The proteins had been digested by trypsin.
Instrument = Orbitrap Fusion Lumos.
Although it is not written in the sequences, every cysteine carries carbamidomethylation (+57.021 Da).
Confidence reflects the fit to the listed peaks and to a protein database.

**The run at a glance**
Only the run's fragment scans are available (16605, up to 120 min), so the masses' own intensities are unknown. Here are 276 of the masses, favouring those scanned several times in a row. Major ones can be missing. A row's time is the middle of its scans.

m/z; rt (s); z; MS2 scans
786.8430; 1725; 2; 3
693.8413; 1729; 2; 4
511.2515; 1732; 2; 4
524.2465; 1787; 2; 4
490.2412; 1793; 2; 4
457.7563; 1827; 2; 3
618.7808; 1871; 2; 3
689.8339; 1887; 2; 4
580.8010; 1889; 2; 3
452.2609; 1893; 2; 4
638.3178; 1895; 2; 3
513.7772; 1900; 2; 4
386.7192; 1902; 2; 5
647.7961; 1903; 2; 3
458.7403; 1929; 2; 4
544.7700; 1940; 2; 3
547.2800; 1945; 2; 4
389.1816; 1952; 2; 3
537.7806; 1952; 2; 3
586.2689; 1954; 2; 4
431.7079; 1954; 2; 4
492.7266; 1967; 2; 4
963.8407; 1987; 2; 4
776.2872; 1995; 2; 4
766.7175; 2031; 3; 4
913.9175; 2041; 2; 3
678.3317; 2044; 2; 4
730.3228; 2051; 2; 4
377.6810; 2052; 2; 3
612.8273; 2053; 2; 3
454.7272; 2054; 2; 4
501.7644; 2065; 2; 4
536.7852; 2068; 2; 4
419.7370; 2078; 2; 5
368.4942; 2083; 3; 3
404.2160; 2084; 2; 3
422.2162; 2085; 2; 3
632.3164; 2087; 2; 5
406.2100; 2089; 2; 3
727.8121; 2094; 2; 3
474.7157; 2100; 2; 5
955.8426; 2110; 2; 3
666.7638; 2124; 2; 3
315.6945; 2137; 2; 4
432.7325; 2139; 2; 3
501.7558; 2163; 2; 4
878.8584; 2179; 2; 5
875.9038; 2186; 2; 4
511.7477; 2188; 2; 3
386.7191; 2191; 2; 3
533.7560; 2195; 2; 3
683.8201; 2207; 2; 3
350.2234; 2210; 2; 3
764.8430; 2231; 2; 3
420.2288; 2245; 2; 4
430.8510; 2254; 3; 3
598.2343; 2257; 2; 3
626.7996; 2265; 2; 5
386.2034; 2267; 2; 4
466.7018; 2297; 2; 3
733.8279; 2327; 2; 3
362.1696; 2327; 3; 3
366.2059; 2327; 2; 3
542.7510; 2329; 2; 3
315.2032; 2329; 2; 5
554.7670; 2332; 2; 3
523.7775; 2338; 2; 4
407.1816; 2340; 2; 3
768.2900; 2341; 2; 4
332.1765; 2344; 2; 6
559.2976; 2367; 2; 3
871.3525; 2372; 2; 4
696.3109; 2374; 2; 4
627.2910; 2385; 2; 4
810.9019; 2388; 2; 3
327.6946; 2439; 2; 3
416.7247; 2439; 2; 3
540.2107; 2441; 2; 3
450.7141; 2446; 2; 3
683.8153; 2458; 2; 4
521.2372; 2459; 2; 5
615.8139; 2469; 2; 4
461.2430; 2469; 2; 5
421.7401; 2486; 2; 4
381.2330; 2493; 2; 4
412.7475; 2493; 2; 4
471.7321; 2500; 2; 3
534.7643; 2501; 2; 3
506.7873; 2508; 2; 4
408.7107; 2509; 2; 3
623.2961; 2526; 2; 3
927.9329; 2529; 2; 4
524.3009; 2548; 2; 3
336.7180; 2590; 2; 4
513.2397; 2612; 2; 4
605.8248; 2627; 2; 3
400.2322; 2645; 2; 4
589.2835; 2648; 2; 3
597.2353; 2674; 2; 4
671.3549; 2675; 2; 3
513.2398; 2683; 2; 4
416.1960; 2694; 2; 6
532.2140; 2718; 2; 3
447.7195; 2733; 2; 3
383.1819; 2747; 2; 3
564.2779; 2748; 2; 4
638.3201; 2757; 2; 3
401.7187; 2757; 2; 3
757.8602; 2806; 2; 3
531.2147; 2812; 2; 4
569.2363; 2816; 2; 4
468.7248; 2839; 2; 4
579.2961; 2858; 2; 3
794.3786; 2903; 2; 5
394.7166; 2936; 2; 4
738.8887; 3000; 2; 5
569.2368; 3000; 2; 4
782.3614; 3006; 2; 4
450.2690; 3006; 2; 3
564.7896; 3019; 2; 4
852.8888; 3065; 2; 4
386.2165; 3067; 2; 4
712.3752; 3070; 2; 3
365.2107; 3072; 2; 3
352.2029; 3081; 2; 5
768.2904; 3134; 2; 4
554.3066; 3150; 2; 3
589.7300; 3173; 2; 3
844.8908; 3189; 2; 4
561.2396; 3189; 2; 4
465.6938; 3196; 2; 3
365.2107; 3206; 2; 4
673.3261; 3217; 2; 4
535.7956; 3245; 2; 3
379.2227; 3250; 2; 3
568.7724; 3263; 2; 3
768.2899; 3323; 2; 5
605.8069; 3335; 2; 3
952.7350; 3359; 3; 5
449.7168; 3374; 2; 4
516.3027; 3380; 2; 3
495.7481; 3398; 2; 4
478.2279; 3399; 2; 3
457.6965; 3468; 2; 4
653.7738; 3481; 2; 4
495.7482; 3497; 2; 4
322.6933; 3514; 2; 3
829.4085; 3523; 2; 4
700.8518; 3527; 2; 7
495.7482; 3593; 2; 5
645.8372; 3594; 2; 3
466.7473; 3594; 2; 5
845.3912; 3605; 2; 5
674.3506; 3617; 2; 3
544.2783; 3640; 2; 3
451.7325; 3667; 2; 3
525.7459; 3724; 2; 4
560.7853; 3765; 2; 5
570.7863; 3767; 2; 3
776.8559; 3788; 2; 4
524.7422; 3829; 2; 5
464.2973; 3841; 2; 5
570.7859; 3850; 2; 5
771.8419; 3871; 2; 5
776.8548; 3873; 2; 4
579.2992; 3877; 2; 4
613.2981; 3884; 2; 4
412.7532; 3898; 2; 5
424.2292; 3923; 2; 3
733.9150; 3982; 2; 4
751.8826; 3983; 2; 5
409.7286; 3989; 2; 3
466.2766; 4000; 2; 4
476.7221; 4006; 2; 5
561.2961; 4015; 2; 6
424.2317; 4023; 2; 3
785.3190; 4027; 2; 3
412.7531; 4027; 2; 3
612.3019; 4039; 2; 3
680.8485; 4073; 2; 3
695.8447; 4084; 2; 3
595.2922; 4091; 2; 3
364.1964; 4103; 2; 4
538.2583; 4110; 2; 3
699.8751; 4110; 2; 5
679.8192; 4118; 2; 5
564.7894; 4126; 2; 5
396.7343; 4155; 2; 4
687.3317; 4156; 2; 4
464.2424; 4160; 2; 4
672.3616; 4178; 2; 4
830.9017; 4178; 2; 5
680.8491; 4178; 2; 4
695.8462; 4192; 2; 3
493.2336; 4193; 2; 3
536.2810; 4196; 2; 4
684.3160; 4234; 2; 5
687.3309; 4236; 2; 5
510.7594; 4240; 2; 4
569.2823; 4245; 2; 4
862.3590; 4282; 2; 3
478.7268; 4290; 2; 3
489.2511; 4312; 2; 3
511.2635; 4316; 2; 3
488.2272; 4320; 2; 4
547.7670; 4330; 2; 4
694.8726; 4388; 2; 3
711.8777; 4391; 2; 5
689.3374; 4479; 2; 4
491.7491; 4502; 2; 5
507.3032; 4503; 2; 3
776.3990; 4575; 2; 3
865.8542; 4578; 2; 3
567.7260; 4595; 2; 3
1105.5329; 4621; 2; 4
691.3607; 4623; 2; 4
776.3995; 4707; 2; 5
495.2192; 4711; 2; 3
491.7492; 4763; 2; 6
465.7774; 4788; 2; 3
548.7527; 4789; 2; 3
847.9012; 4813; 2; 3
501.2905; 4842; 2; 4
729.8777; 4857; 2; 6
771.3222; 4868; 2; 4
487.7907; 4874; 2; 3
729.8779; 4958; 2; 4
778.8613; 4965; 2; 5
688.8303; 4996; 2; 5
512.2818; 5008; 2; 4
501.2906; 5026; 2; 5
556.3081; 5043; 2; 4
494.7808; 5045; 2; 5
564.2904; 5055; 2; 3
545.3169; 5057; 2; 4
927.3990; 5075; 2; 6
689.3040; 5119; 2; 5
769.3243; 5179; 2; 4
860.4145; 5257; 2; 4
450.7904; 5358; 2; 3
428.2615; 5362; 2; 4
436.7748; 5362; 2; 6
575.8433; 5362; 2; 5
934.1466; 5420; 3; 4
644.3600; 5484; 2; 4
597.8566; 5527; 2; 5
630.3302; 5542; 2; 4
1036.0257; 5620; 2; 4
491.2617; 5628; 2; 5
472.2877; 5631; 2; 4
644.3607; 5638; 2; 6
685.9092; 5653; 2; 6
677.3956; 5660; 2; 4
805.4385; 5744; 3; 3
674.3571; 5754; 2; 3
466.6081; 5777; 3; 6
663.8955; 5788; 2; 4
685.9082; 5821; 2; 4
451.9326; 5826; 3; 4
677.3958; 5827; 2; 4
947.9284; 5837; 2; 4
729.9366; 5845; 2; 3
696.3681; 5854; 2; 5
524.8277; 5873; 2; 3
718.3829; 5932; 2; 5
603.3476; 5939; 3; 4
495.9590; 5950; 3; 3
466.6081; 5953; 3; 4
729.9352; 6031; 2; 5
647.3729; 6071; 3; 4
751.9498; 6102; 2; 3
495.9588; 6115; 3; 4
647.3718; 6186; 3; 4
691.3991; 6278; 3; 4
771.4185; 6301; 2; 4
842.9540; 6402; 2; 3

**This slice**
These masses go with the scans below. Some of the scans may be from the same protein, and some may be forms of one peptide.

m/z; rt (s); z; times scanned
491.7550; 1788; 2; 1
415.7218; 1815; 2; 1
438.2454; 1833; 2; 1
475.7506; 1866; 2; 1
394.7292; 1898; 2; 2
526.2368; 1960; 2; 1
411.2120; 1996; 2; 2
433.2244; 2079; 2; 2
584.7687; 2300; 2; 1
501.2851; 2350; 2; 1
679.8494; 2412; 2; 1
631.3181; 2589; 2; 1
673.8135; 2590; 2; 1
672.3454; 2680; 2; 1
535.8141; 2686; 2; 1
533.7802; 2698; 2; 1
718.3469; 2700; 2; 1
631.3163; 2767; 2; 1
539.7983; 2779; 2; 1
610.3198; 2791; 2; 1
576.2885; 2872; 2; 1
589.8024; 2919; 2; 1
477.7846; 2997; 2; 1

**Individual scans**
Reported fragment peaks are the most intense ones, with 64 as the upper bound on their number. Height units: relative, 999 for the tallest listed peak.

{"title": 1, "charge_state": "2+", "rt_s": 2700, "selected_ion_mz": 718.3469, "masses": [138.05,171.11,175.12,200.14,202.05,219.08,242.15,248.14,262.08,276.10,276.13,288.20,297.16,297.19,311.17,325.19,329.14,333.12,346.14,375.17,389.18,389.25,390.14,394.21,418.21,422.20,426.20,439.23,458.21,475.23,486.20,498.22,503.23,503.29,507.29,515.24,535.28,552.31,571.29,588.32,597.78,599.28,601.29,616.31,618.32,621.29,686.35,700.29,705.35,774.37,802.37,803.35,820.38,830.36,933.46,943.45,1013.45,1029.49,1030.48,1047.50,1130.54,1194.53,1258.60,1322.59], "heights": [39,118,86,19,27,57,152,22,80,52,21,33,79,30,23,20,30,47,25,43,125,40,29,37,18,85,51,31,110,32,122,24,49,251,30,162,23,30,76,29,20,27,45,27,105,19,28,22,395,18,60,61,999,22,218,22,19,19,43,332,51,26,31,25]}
Peptide matches: {"LGAM(+15.99)NIDSDNTLR": "99%"}
Fragment assignments: {"175.12": "y1", "288.20": "y2", "389.25": "y3", "503.29": "y4", "618.32": "y5", "705.35": "y6", "820.38": "y7", "933.46": "y8", "1047.50": "y9", "1194.53": "y10", "597.78": "y10²⁺", "1322.59": "y12", "171.11": "b2", "242.15": "b3", "389.18": "b4", "503.23": "b5", "616.31": "b6", "601.29": "y5-NH3", "802.37": "y7-H2O", "803.35": "y7-NH3", "1029.49": "y9-H2O", "1030.48": "y9-NH3", "515.24": "y9-H2O²⁺", "1130.54": "y10-CH4SO", "1258.60": "y12-CH4SO", "325.19": "b4-CH4SO", "439.23": "b5-CH4SO", "486.20": "b5-NH3", "552.31": "b6-CH4SO", "599.28": "b6-NH3", "475.23": "a5", "588.32": "a6", "686.35": "prec-CH4SO²⁺", "219.08": "AM(+15.99) internal", "262.08": "M(+15.99)N internal", "276.10": "GAM(+15.99) internal", "333.12": "AM(+15.99)N internal", "375.17": "M(+15.99)NI internal", "390.14": "GAM(+15.99)N internal"}

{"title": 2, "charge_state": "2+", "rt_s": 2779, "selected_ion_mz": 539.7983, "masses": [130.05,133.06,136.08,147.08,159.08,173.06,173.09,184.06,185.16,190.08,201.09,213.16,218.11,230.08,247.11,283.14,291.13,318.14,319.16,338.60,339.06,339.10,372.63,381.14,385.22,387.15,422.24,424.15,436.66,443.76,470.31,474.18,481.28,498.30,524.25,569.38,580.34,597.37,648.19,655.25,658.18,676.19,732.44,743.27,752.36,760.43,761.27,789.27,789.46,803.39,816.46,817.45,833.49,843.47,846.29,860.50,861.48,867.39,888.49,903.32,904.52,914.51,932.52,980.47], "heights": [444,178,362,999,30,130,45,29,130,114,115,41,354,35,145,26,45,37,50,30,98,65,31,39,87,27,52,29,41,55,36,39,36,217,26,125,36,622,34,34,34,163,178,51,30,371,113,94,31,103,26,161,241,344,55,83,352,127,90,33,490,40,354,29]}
Peptide matches: {"RVEIVYTAQ": "99%"}
Fragment assignments: {"147.08": "y1", "218.11": "y2", "319.16": "y3", "385.22": "b3", "498.30": "b4", "597.37": "b5", "760.43": "b6", "861.48": "b7", "932.52": "b8", "130.05": "y1-NH3", "201.09": "y2-NH3", "481.28": "b4-NH3", "580.34": "b5-NH3", "843.47": "b7-H2O", "422.24": "b7-H2O²⁺", "914.51": "b8-H2O", "470.31": "a4", "569.38": "a5", "732.44": "a6", "833.49": "a7", "904.52": "a8", "173.09": "TA internal", "185.16": "IV-CO internal", "213.16": "IV internal", "136.08": "imm. Y"}

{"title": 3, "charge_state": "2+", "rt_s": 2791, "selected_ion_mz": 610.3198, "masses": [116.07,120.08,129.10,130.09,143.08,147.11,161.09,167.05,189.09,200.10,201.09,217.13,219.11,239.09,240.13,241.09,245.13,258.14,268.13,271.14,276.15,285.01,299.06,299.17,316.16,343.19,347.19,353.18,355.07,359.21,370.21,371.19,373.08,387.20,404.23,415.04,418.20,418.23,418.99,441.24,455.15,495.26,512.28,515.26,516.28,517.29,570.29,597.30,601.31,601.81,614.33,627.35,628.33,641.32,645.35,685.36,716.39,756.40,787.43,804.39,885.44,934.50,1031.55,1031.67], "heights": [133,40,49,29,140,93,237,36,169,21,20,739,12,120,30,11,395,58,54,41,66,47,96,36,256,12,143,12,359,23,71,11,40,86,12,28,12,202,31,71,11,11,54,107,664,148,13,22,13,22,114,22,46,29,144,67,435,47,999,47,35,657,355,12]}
Peptide matches: {"STPFAAQVAAEK": "99%"}
Fragment assignments: {"147.11": "y1", "276.15": "y2", "347.19": "y3", "418.23": "y4", "517.29": "y5", "645.35": "y6", "716.39": "y7", "787.43": "y8", "934.50": "y9", "1031.55": "y10", "516.28": "y10²⁺", "189.09": "b2", "129.10": "y1-H2O", "130.09": "y1-NH3", "627.35": "y6-H2O", "628.33": "y6-NH3", "268.13": "b3-H2O", "161.09": "a2", "258.14": "a3", "601.31": "prec-H2O²⁺", "143.08": "AA internal", "200.10": "AQ internal", "201.09": "AE internal", "217.13": "PF-CO internal", "219.11": "FA internal", "245.13": "PF internal", "271.14": "AAQ internal", "299.17": "AQV internal", "316.16": "PFA internal", "370.21": "AAQV internal", "371.19": "VAAE internal", "387.20": "PFAA internal", "515.26": "PFAAQ internal", "614.33": "PFAAQV internal", "120.08": "imm. F"}

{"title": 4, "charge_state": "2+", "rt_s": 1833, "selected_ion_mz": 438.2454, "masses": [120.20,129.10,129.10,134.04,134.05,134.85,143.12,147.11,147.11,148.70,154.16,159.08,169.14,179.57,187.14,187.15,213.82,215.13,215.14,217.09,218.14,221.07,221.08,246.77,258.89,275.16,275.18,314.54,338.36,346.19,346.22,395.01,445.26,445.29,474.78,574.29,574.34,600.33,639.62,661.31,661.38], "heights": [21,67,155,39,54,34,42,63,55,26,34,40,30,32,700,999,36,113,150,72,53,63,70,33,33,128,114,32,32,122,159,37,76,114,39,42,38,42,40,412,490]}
Peptide matches: {"TLSEVAGAK": "99%"}
Fragment assignments: {"147.11": "y1", "275.18": "y3", "346.22": "y4", "445.29": "y5", "574.34": "y6", "661.38": "y7", "215.14": "b2", "129.10": "y1-H2O", "187.15": "a2"}

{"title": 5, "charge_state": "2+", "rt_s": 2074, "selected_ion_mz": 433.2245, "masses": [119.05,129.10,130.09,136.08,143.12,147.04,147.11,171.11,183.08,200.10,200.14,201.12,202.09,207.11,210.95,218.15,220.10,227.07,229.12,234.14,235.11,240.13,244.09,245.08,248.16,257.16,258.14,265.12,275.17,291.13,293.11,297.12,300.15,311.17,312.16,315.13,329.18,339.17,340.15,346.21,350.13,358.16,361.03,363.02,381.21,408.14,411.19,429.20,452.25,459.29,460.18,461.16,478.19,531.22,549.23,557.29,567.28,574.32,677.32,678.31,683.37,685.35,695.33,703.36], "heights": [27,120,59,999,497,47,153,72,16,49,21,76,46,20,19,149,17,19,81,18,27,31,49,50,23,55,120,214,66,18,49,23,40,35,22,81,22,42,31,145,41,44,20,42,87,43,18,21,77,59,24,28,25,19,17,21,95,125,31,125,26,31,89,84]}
Peptide matches: {"GLQDAYAK": "99%"}
Fragment assignments: {"147.11": "y1", "218.15": "y2", "381.21": "y3", "452.25": "y4", "567.28": "y5", "695.33": "y6", "171.11": "b2", "129.10": "y1-H2O", "130.09": "y1-NH3", "200.14": "y2-H2O", "201.12": "y2-NH3", "677.32": "y6-H2O", "678.31": "y6-NH3", "339.17": "y6-H2O²⁺", "143.12": "a2", "207.11": "AY-CO internal", "235.11": "AY internal", "244.09": "QD internal", "315.13": "QDA internal", "350.13": "DAY internal", "478.19": "QDAY internal", "136.08": "imm. Y"}

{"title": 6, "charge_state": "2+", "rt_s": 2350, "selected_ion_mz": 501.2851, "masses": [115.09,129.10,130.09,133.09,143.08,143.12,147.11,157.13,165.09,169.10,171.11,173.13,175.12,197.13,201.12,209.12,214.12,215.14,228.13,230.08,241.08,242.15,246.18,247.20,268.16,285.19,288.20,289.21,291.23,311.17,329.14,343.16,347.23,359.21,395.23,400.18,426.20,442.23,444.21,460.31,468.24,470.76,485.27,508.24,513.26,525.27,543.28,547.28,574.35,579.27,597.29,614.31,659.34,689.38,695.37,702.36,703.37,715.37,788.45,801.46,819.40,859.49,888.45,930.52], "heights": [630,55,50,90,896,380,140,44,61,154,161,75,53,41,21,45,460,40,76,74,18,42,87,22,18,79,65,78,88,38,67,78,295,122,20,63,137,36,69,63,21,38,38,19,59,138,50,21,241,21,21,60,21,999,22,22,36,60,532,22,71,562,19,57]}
Peptide matches: {"AAAVDNITVK": "99%"}
Fragment assignments: {"147.11": "y1", "246.18": "y2", "347.23": "y3", "460.31": "y4", "574.35": "y5", "689.38": "y6", "788.45": "y7", "859.49": "y8", "930.52": "y9", "143.08": "b2", "214.12": "b3", "129.10": "y1-H2O", "130.09": "y1-NH3", "115.09": "a2", "143.12": "AV-CO internal", "171.11": "AV internal", "173.13": "TV-CO internal", "197.13": "IT-H2O internal", "201.12": "TV internal", "215.14": "IT internal", "228.13": "NI internal", "230.08": "DN internal", "242.15": "AAV internal", "329.14": "VDN internal", "343.16": "DNI internal", "400.18": "AVDN internal", "442.23": "VDNI internal", "444.21": "DNIT internal"}

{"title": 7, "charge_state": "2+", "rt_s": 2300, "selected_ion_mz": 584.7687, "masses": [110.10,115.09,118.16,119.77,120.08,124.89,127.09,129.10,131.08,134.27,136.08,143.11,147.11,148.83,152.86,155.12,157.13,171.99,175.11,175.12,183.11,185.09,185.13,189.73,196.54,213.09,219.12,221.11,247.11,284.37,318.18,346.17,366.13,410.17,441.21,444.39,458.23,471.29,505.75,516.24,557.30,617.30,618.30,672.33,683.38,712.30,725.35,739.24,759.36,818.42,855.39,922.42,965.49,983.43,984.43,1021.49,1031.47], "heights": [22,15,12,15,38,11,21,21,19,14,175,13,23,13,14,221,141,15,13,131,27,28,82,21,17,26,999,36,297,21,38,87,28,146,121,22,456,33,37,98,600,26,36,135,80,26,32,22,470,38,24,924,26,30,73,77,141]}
Peptide matches: {"M(+15.99)VYSDVPGER": "99%"}
Fragment assignments: {"175.12": "y1", "458.23": "y4", "557.30": "y5", "672.33": "y6", "759.36": "y7", "922.42": "y8", "1021.49": "y9", "247.11": "b2", "410.17": "b3", "441.21": "y4-NH3", "183.11": "b2-CH4SO", "346.17": "b3-CH4SO", "219.12": "a2", "366.13": "YSD internal", "136.08": "imm. Y"}

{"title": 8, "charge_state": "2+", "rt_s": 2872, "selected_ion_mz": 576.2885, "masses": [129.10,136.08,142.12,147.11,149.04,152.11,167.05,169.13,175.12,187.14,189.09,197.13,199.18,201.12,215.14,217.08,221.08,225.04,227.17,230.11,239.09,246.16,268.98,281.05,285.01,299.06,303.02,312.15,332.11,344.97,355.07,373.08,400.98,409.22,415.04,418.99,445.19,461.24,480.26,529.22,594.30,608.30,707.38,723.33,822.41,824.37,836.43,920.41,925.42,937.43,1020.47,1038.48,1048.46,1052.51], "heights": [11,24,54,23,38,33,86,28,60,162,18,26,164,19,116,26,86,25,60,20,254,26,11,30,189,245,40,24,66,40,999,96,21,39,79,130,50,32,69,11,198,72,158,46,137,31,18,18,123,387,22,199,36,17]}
Peptide matches: {"LTDDINAYAR": "99%"}
Fragment assignments: {"175.12": "y1", "246.16": "y2", "409.22": "y3", "480.26": "y4", "594.30": "y5", "707.38": "y6", "822.41": "y7", "937.43": "y8", "1038.48": "y9", "215.14": "b2", "445.19": "b4", "920.41": "y8-NH3", "1020.47": "y9-H2O", "197.13": "b2-H2O", "312.15": "b3-H2O", "187.14": "a2", "332.11": "TDD internal", "136.08": "imm. Y"}

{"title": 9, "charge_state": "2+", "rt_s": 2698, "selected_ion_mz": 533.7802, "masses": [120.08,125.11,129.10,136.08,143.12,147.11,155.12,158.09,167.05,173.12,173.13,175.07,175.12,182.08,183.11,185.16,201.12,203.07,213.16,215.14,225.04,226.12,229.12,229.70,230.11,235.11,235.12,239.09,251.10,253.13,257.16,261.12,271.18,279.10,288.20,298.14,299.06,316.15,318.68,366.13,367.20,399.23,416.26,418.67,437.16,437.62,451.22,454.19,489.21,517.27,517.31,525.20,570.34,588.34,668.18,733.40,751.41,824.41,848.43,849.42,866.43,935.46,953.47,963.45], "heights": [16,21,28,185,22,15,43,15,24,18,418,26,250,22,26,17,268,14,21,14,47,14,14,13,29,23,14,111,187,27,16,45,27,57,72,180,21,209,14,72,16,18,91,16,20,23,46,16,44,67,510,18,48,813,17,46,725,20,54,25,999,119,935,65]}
Peptide matches: {"LSDYATQLR": "99%"}
Fragment assignments: {"175.12": "y1", "288.20": "y2", "416.26": "y3", "517.31": "y4", "588.34": "y5", "751.41": "y6", "866.43": "y7", "953.47": "y8", "201.12": "b2", "316.15": "b3", "158.09": "y1-NH3", "271.18": "y2-NH3", "399.23": "y3-NH3", "570.34": "y5-H2O", "733.40": "y6-H2O", "367.20": "y6-H2O²⁺", "848.43": "y7-H2O", "849.42": "y7-NH3", "935.46": "y8-H2O", "183.11": "b2-H2O", "298.14": "b3-H2O", "173.13": "a2", "175.07": "SD-CO internal", "203.07": "SD internal", "230.11": "TQ internal", "235.11": "YA internal", "251.10": "DY-CO internal", "279.10": "DY internal", "366.13": "SDY internal", "437.16": "SDYA internal", "136.08": "imm. Y"}

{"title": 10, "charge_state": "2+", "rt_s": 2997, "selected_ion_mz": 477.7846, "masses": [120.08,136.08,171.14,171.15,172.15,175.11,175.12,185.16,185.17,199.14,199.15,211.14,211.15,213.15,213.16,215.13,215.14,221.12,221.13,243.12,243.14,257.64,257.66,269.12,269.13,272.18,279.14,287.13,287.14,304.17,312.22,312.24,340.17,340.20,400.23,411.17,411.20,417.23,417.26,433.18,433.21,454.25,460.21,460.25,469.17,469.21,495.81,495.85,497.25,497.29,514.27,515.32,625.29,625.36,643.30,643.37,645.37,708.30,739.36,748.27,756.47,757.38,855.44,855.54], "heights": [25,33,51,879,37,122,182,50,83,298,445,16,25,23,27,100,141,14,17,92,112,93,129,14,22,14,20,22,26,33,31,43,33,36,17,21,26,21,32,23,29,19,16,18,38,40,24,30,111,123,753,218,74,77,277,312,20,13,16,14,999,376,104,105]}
Peptide matches: {"VVIEPLER": "99%"}
Fragment assignments: {"175.12": "y1", "304.17": "y2", "417.26": "y3", "257.66": "y4²⁺", "643.37": "y5", "199.15": "b2", "312.24": "b3", "287.14": "y2-NH3", "400.23": "y3-NH3", "497.29": "y4-NH3", "625.36": "y5-H2O", "171.15": "a2", "340.20": "IEP internal"}

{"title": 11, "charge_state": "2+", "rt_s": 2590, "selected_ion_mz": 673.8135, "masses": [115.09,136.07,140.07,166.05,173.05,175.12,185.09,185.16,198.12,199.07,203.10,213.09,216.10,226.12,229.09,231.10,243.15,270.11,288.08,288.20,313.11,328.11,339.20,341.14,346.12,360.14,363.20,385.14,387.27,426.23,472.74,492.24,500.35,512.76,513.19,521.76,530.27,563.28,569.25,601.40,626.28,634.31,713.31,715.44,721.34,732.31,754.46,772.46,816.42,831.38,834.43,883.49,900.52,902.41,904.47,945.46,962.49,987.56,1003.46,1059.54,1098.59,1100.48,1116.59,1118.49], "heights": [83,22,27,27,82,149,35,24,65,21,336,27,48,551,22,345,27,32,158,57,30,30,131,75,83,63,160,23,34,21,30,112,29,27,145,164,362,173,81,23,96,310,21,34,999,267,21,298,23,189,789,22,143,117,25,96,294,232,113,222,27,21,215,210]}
Peptide matches: {"N(+0.98)GDPQLSAAESTR": "99%"}
Fragment assignments: {"175.12": "y1", "363.20": "y3", "492.24": "y4", "563.28": "y5", "634.31": "y6", "721.34": "y7", "834.43": "y8", "962.49": "y9", "1059.54": "y10", "530.27": "y10²⁺", "173.05": "b2", "288.08": "b3", "385.14": "b4", "513.19": "b5", "626.28": "b6", "713.31": "b7", "816.42": "y8-H2O", "945.46": "y9-NH3", "472.74": "y9-H2O²⁺", "521.76": "y10-NH3²⁺", "185.09": "DP-CO internal", "198.12": "PQ-CO internal", "213.09": "DP internal", "226.12": "PQ internal", "270.11": "GDP internal", "339.20": "PQL internal", "341.14": "DPQ internal", "426.23": "PQLS internal"}

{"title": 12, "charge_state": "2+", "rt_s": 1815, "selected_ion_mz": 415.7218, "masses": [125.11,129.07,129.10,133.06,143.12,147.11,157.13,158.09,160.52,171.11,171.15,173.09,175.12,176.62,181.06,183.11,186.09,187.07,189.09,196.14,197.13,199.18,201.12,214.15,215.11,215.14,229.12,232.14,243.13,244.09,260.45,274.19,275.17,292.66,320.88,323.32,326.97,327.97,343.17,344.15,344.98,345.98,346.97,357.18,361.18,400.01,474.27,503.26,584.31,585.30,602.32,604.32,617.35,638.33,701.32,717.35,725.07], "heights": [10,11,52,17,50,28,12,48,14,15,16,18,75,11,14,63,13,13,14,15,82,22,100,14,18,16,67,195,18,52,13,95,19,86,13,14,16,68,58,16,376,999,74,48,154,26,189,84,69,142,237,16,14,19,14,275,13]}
Peptide matches: {"LDQIEGR": "99%"}
Fragment assignments: {"175.12": "y1", "232.14": "y2", "361.18": "y3", "474.27": "y4", "602.32": "y5", "717.35": "y6", "229.12": "b2", "357.18": "b3", "158.09": "y1-NH3", "215.11": "y2-NH3", "343.17": "y3-H2O", "344.15": "y3-NH3", "584.31": "y5-H2O", "585.30": "y5-NH3", "292.66": "y5-H2O²⁺", "201.12": "a2", "187.07": "EG internal", "215.14": "IE-CO internal", "243.13": "IE internal", "244.09": "DQ internal"}

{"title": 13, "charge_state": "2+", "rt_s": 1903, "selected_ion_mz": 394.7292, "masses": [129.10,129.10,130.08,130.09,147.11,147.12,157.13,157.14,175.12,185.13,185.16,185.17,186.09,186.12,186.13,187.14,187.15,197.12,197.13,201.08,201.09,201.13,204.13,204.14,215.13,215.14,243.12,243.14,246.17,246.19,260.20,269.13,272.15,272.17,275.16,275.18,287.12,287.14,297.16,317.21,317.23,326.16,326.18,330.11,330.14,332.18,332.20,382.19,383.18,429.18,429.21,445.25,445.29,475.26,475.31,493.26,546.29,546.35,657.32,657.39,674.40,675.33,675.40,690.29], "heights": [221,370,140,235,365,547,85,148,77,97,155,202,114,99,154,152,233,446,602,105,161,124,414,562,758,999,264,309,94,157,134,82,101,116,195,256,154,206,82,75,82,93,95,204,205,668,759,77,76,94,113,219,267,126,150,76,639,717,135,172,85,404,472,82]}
Peptide matches: {"IETLGAGK": "99%"}
Fragment assignments: {"147.12": "y1", "204.14": "y2", "275.18": "y3", "332.20": "y4", "445.29": "y5", "546.35": "y6", "243.14": "b2", "129.10": "y1-H2O", "130.09": "y1-NH3", "186.13": "y2-H2O", "326.18": "b3-H2O", "215.14": "a2", "186.09": "GAG internal", "272.17": "TLG internal"}

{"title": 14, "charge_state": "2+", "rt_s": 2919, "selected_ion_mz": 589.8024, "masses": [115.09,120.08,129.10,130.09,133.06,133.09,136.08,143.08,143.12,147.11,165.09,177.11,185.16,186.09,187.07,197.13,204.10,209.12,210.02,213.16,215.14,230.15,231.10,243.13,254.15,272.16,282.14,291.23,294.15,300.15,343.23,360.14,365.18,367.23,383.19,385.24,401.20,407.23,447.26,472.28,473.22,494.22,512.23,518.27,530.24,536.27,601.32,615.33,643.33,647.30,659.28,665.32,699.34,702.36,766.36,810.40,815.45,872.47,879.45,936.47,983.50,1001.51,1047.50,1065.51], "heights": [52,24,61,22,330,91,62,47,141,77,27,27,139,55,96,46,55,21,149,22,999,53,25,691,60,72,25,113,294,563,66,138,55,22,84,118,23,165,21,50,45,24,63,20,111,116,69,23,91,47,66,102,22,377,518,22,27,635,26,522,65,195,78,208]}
Peptide matches: {"IEGITEEIM(+15.99)K": "99%"}
Fragment assignments: {"147.11": "y1", "294.15": "y2", "407.23": "y3", "536.27": "y4", "665.32": "y5", "766.36": "y6", "879.45": "y7", "936.47": "y8", "1065.51": "y9", "243.13": "b2", "300.15": "b3", "643.33": "b6", "129.10": "y1-H2O", "130.09": "y1-NH3", "230.15": "y2-CH4SO", "343.23": "y3-CH4SO", "472.28": "y4-CH4SO", "518.27": "y4-H2O", "601.32": "y5-CH4SO", "647.30": "y5-H2O", "702.36": "y6-CH4SO", "815.45": "y7-CH4SO", "872.47": "y8-CH4SO", "1001.51": "y9-CH4SO", "1047.50": "y9-H2O", "282.14": "b3-H2O", "215.14": "a2", "272.16": "a3", "615.33": "a6", "187.07": "EG internal", "231.10": "TE internal", "360.14": "TEE internal", "401.20": "EGIT internal", "473.22": "ITEE internal"}

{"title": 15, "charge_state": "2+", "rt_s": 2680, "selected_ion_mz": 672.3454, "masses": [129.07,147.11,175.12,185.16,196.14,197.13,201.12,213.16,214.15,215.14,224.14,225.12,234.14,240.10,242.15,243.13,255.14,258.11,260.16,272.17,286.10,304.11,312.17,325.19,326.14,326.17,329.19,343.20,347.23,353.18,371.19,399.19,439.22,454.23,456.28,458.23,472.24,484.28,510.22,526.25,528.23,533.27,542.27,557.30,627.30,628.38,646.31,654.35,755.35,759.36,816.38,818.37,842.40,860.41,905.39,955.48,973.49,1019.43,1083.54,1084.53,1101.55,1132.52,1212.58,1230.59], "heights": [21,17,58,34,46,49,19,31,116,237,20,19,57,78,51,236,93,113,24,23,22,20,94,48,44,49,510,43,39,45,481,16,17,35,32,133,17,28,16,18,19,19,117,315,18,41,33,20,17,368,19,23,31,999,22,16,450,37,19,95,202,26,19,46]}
Peptide matches: {"IEQITSDVEPGR": "99%"}
Fragment assignments: {"175.12": "y1", "329.19": "y3", "458.23": "y4", "557.30": "y5", "759.36": "y7", "860.41": "y8", "973.49": "y9", "1101.55": "y10", "1230.59": "y11", "243.13": "b2", "371.19": "b3", "484.28": "b4", "312.17": "y3-NH3", "842.40": "y8-H2O", "955.48": "y9-H2O", "1083.54": "y10-H2O", "1084.53": "y10-NH3", "542.27": "y10-H2O²⁺", "1212.58": "y11-H2O", "225.12": "b2-H2O", "353.18": "b3-H2O", "215.14": "a2", "343.20": "a3", "456.28": "a4", "214.15": "QI-CO internal", "240.10": "EQ-H2O internal", "242.15": "QI internal", "258.11": "EQ internal", "286.10": "TSD-H2O internal", "304.11": "TSD internal", "326.17": "VEP internal", "472.24": "EQIT internal"}

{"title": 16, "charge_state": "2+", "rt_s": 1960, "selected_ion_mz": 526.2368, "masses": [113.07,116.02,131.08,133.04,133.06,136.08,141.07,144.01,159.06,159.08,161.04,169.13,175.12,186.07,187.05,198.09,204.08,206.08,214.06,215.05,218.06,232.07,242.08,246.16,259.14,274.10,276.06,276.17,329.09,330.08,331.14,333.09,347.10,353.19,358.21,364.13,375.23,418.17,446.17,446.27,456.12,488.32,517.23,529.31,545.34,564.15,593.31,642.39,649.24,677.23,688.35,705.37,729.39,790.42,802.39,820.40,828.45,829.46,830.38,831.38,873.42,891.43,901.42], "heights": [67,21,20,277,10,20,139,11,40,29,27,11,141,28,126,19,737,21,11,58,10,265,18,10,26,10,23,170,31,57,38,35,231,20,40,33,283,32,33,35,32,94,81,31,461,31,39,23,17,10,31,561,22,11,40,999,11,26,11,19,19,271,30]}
Peptide matches: {"CADCGIVTR": "99%"}
Fragment assignments: {"175.12": "y1", "276.17": "y2", "375.23": "y3", "488.32": "y4", "545.34": "y5", "705.37": "y6", "353.19": "y6²⁺", "820.40": "y7", "891.43": "y8", "232.07": "b2", "347.10": "b3", "564.15": "b5", "677.23": "b6", "259.14": "y2-NH3", "358.21": "y3-NH3", "688.35": "y6-NH3", "802.39": "y7-H2O", "873.42": "y8-H2O", "214.06": "b2-H2O", "329.09": "b3-H2O", "133.04": "a1", "204.08": "a2", "649.24": "a6", "517.23": "prec-H2O²⁺", "218.06": "CG internal", "276.06": "DC internal", "331.14": "CGI internal", "333.09": "DCG internal", "446.17": "DCGI internal"}

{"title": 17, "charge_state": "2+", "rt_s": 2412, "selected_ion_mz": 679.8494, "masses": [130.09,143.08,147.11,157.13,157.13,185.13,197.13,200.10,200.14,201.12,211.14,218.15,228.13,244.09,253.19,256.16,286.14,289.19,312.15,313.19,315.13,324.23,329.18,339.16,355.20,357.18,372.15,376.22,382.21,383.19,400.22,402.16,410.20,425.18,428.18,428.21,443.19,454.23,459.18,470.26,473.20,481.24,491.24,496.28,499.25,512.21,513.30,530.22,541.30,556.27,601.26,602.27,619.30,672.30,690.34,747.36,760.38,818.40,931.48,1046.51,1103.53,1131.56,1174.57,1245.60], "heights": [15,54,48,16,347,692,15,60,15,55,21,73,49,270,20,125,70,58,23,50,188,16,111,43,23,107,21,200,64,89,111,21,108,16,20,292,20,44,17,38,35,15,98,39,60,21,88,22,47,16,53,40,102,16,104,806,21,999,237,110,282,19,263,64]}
Peptide matches: {"LAAGDIAGAQDSAAK": "99%"}
Fragment assignments: {"147.11": "y1", "218.15": "y2", "289.19": "y3", "376.22": "y4", "491.24": "y5", "619.30": "y6", "690.34": "y7", "747.36": "y8", "818.40": "y9", "931.48": "y10", "1046.51": "y11", "1103.53": "y12", "1174.57": "y13", "1245.60": "y14", "185.13": "b2", "256.16": "b3", "313.19": "b4", "428.21": "b5", "541.30": "b6", "130.09": "y1-NH3", "200.14": "y2-H2O", "201.12": "y2-NH3", "602.27": "y6-NH3", "410.20": "b5-H2O", "157.13": "a2", "400.22": "a5", "513.30": "a6", "143.08": "AA internal", "200.10": "AQ internal", "244.09": "QD internal", "286.14": "GDI internal", "315.13": "AQD internal", "357.18": "AGDI internal", "372.15": "GAQD internal", "402.16": "AQDS internal"}

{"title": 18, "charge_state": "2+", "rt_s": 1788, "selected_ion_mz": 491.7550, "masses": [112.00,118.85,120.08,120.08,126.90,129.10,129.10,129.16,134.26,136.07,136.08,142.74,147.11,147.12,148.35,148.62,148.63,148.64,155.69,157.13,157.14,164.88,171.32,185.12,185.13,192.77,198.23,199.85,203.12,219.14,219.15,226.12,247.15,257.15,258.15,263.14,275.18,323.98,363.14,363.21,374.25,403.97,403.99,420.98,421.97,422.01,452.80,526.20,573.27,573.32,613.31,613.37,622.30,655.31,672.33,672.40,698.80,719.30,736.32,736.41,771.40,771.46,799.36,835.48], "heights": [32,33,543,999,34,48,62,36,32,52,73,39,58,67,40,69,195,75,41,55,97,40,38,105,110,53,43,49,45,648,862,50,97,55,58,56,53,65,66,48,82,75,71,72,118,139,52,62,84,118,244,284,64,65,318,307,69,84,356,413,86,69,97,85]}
Peptide matches: {"FVNTM(+15.99)VQK": "99%"}
Fragment assignments: {"147.12": "y1", "275.18": "y2", "374.25": "y3", "247.15": "b2", "129.10": "y1-H2O", "258.15": "y2-NH3", "219.15": "a2", "120.08": "imm. F"}

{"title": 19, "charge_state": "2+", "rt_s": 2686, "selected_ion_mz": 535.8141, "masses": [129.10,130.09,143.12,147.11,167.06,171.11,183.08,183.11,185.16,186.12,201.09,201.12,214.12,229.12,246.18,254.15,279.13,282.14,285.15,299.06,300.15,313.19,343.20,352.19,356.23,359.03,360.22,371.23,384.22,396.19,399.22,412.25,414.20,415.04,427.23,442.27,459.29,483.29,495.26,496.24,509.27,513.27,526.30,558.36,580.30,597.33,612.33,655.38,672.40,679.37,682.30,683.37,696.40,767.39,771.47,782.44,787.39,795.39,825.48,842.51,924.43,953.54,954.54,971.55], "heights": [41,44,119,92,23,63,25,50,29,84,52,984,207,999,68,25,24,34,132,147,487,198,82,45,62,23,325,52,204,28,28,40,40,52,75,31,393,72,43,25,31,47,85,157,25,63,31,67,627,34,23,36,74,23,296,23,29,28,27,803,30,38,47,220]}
Peptide matches: {"VEAVNVVNVK": "99%"}
Fragment assignments: {"147.11": "y1", "246.18": "y2", "360.22": "y3", "459.29": "y4", "558.36": "y5", "672.40": "y6", "771.47": "y7", "842.51": "y8", "971.55": "y9", "229.12": "b2", "300.15": "b3", "399.22": "b4", "513.27": "b5", "612.33": "b6", "129.10": "y1-H2O", "130.09": "y1-NH3", "343.20": "y3-NH3", "442.27": "y4-NH3", "655.38": "y6-NH3", "825.48": "y8-NH3", "953.54": "y9-H2O", "282.14": "b3-H2O", "495.26": "b5-H2O", "496.24": "b5-NH3", "201.12": "a2", "371.23": "a4", "143.12": "AV-CO internal", "171.11": "AV internal", "183.08": "EA-H2O internal", "186.12": "VN-CO internal", "201.09": "EA internal", "214.12": "VN internal", "285.15": "AVN internal", "313.19": "VNV internal", "384.22": "AVNV internal", "412.25": "VNVV internal", "414.20": "EAVN internal", "427.23": "NVVN internal"}

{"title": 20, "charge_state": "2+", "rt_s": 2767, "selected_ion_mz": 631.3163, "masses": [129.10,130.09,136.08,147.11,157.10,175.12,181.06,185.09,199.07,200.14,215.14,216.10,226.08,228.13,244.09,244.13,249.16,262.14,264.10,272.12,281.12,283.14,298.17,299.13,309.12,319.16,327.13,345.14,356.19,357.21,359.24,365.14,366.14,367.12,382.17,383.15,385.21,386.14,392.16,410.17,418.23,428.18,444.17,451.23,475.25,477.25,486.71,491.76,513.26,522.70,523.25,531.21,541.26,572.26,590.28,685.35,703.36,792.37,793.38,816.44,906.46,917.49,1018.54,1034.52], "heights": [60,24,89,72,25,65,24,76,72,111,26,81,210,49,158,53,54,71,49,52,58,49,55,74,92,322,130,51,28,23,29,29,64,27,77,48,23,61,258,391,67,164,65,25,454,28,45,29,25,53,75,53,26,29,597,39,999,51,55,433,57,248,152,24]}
Peptide matches: {"ENTTIIDGVGDK": "99%"}
Fragment assignments: {"147.11": "y1", "262.14": "y2", "319.16": "y3", "418.23": "y4", "475.25": "y5", "590.28": "y6", "703.36": "y7", "816.44": "y8", "917.49": "y9", "1018.54": "y10", "244.09": "b2", "345.14": "b3", "129.10": "y1-H2O", "130.09": "y1-NH3", "244.13": "y2-H2O", "572.26": "y6-H2O", "685.35": "y7-H2O", "226.08": "b2-H2O", "327.13": "b3-H2O", "428.18": "b4-H2O", "541.26": "b5-H2O", "216.10": "a2", "157.10": "GV internal", "215.14": "TI internal", "272.12": "DGV internal", "385.21": "IDGV internal"}

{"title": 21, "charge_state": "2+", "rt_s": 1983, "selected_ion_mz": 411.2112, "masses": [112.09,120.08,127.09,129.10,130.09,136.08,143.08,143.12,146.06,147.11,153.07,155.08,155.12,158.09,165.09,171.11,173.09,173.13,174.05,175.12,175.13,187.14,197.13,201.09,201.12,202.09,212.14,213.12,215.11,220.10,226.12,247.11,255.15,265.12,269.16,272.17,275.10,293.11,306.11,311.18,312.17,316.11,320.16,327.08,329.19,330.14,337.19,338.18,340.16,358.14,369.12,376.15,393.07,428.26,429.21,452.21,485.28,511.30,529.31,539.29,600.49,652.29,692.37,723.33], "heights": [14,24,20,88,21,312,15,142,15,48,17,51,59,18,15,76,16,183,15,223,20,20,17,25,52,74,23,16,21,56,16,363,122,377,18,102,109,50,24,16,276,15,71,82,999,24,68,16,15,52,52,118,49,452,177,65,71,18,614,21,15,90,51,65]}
Peptide matches: {"EYTVGPR": "99%"}
Fragment assignments: {"175.12": "y1", "272.17": "y2", "329.19": "y3", "428.26": "y4", "529.31": "y5", "692.37": "y6", "293.11": "b2", "158.09": "y1-NH3", "255.15": "y2-NH3", "311.18": "y3-H2O", "312.17": "y3-NH3", "511.30": "y5-H2O", "275.10": "b2-H2O", "376.15": "b3-H2O", "265.12": "a2", "127.09": "GP-CO internal", "155.08": "GP internal", "173.13": "TV-CO internal", "201.12": "TV internal", "112.09": "imm. R-NH3", "136.08": "imm. Y"}

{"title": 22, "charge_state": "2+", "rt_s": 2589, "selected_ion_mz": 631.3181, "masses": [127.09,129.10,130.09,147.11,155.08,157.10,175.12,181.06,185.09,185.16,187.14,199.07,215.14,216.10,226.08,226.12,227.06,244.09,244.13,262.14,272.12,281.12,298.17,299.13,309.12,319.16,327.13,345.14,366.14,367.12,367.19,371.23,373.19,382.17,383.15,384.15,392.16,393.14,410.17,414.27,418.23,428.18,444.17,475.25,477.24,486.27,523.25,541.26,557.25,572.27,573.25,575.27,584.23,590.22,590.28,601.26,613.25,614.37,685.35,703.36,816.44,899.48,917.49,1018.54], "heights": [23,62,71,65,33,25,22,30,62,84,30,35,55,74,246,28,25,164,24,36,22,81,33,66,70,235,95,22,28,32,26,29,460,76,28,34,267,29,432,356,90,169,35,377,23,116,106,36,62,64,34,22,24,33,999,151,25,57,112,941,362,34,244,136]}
Same precursor as scan 20, but 3 min earlier. The peaks in common include scan 20's y3, y4, y5, y6, y7, y8, y9 and y10.
Peptide matches: {"ENTTIIDGVGDK": "99%"}
Fragment assignments: {"147.11": "y1", "262.14": "y2", "319.16": "y3", "418.23": "y4", "475.25": "y5", "590.28": "y6", "703.36": "y7", "816.44": "y8", "917.49": "y9", "1018.54": "y10", "244.09": "b2", "345.14": "b3", "129.10": "y1-H2O", "130.09": "y1-NH3", "244.13": "y2-H2O", "572.27": "y6-H2O", "573.25": "y6-NH3", "685.35": "y7-H2O", "899.48": "y9-H2O", "226.08": "b2-H2O", "227.06": "b2-NH3", "327.13": "b3-H2O", "428.18": "b4-H2O", "541.26": "b5-H2O", "216.10": "a2", "157.10": "GV internal", "187.14": "TI-CO internal", "215.14": "TI internal", "272.12": "DGV internal"}

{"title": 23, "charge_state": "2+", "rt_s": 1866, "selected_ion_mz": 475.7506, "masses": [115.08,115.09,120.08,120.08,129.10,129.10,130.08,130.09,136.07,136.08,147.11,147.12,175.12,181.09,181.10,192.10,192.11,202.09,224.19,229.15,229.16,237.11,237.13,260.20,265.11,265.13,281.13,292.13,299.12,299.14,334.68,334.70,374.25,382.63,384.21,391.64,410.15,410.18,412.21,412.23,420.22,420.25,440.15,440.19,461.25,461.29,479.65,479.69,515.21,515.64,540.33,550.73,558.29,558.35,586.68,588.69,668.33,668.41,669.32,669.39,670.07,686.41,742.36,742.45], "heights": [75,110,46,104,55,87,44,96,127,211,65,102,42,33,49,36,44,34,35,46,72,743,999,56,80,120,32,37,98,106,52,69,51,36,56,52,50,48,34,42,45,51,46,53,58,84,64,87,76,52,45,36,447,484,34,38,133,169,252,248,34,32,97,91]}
Peptide matches: {"TYQPSNLK": "99%"}
Fragment assignments: {"147.12": "y1", "260.20": "y2", "374.25": "y3", "461.29": "y4", "558.35": "y5", "686.41": "y6", "265.13": "b2", "129.10": "y1-H2O", "130.09": "y1-NH3", "540.33": "y5-H2O", "668.41": "y6-H2O", "669.39": "y6-NH3", "334.70": "y6-H2O²⁺", "237.13": "a2", "281.13": "PSN-H2O internal", "299.14": "PSN internal", "412.23": "PSNL internal", "136.08": "imm. Y"}

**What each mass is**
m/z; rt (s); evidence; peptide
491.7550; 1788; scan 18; FVNTM(+15.99)VQK
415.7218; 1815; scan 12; LDQIEGR
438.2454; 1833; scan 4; TLSEVAGAK
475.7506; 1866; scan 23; TYQPSNLK
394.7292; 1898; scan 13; IETLGAGK
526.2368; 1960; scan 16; CADCGIVTR
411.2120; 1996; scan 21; EYTVGPR
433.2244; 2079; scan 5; GLQDAYAK
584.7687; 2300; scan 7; M(+15.99)VYSDVPGER
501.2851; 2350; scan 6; AAAVDNITVK
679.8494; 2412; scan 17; LAAGDIAGAQDSAAK
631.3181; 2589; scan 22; ENTTIIDGVGDK
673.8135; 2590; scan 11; N(+0.98)GDPQLSAAESTR
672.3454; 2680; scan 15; IEQITSDVEPGR
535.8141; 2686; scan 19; VEAVNVVNVK
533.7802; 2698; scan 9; LSDYATQLR
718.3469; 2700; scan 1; LGAM(+15.99)NIDSDNTLR
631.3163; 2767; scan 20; ENTTIIDGVGDK
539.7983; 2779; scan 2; RVEIVYTAQ
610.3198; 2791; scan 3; STPFAAQVAAEK
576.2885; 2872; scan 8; LTDDINAYAR
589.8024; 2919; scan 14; IEGITEEIM(+15.99)K
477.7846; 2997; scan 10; VVIEPLER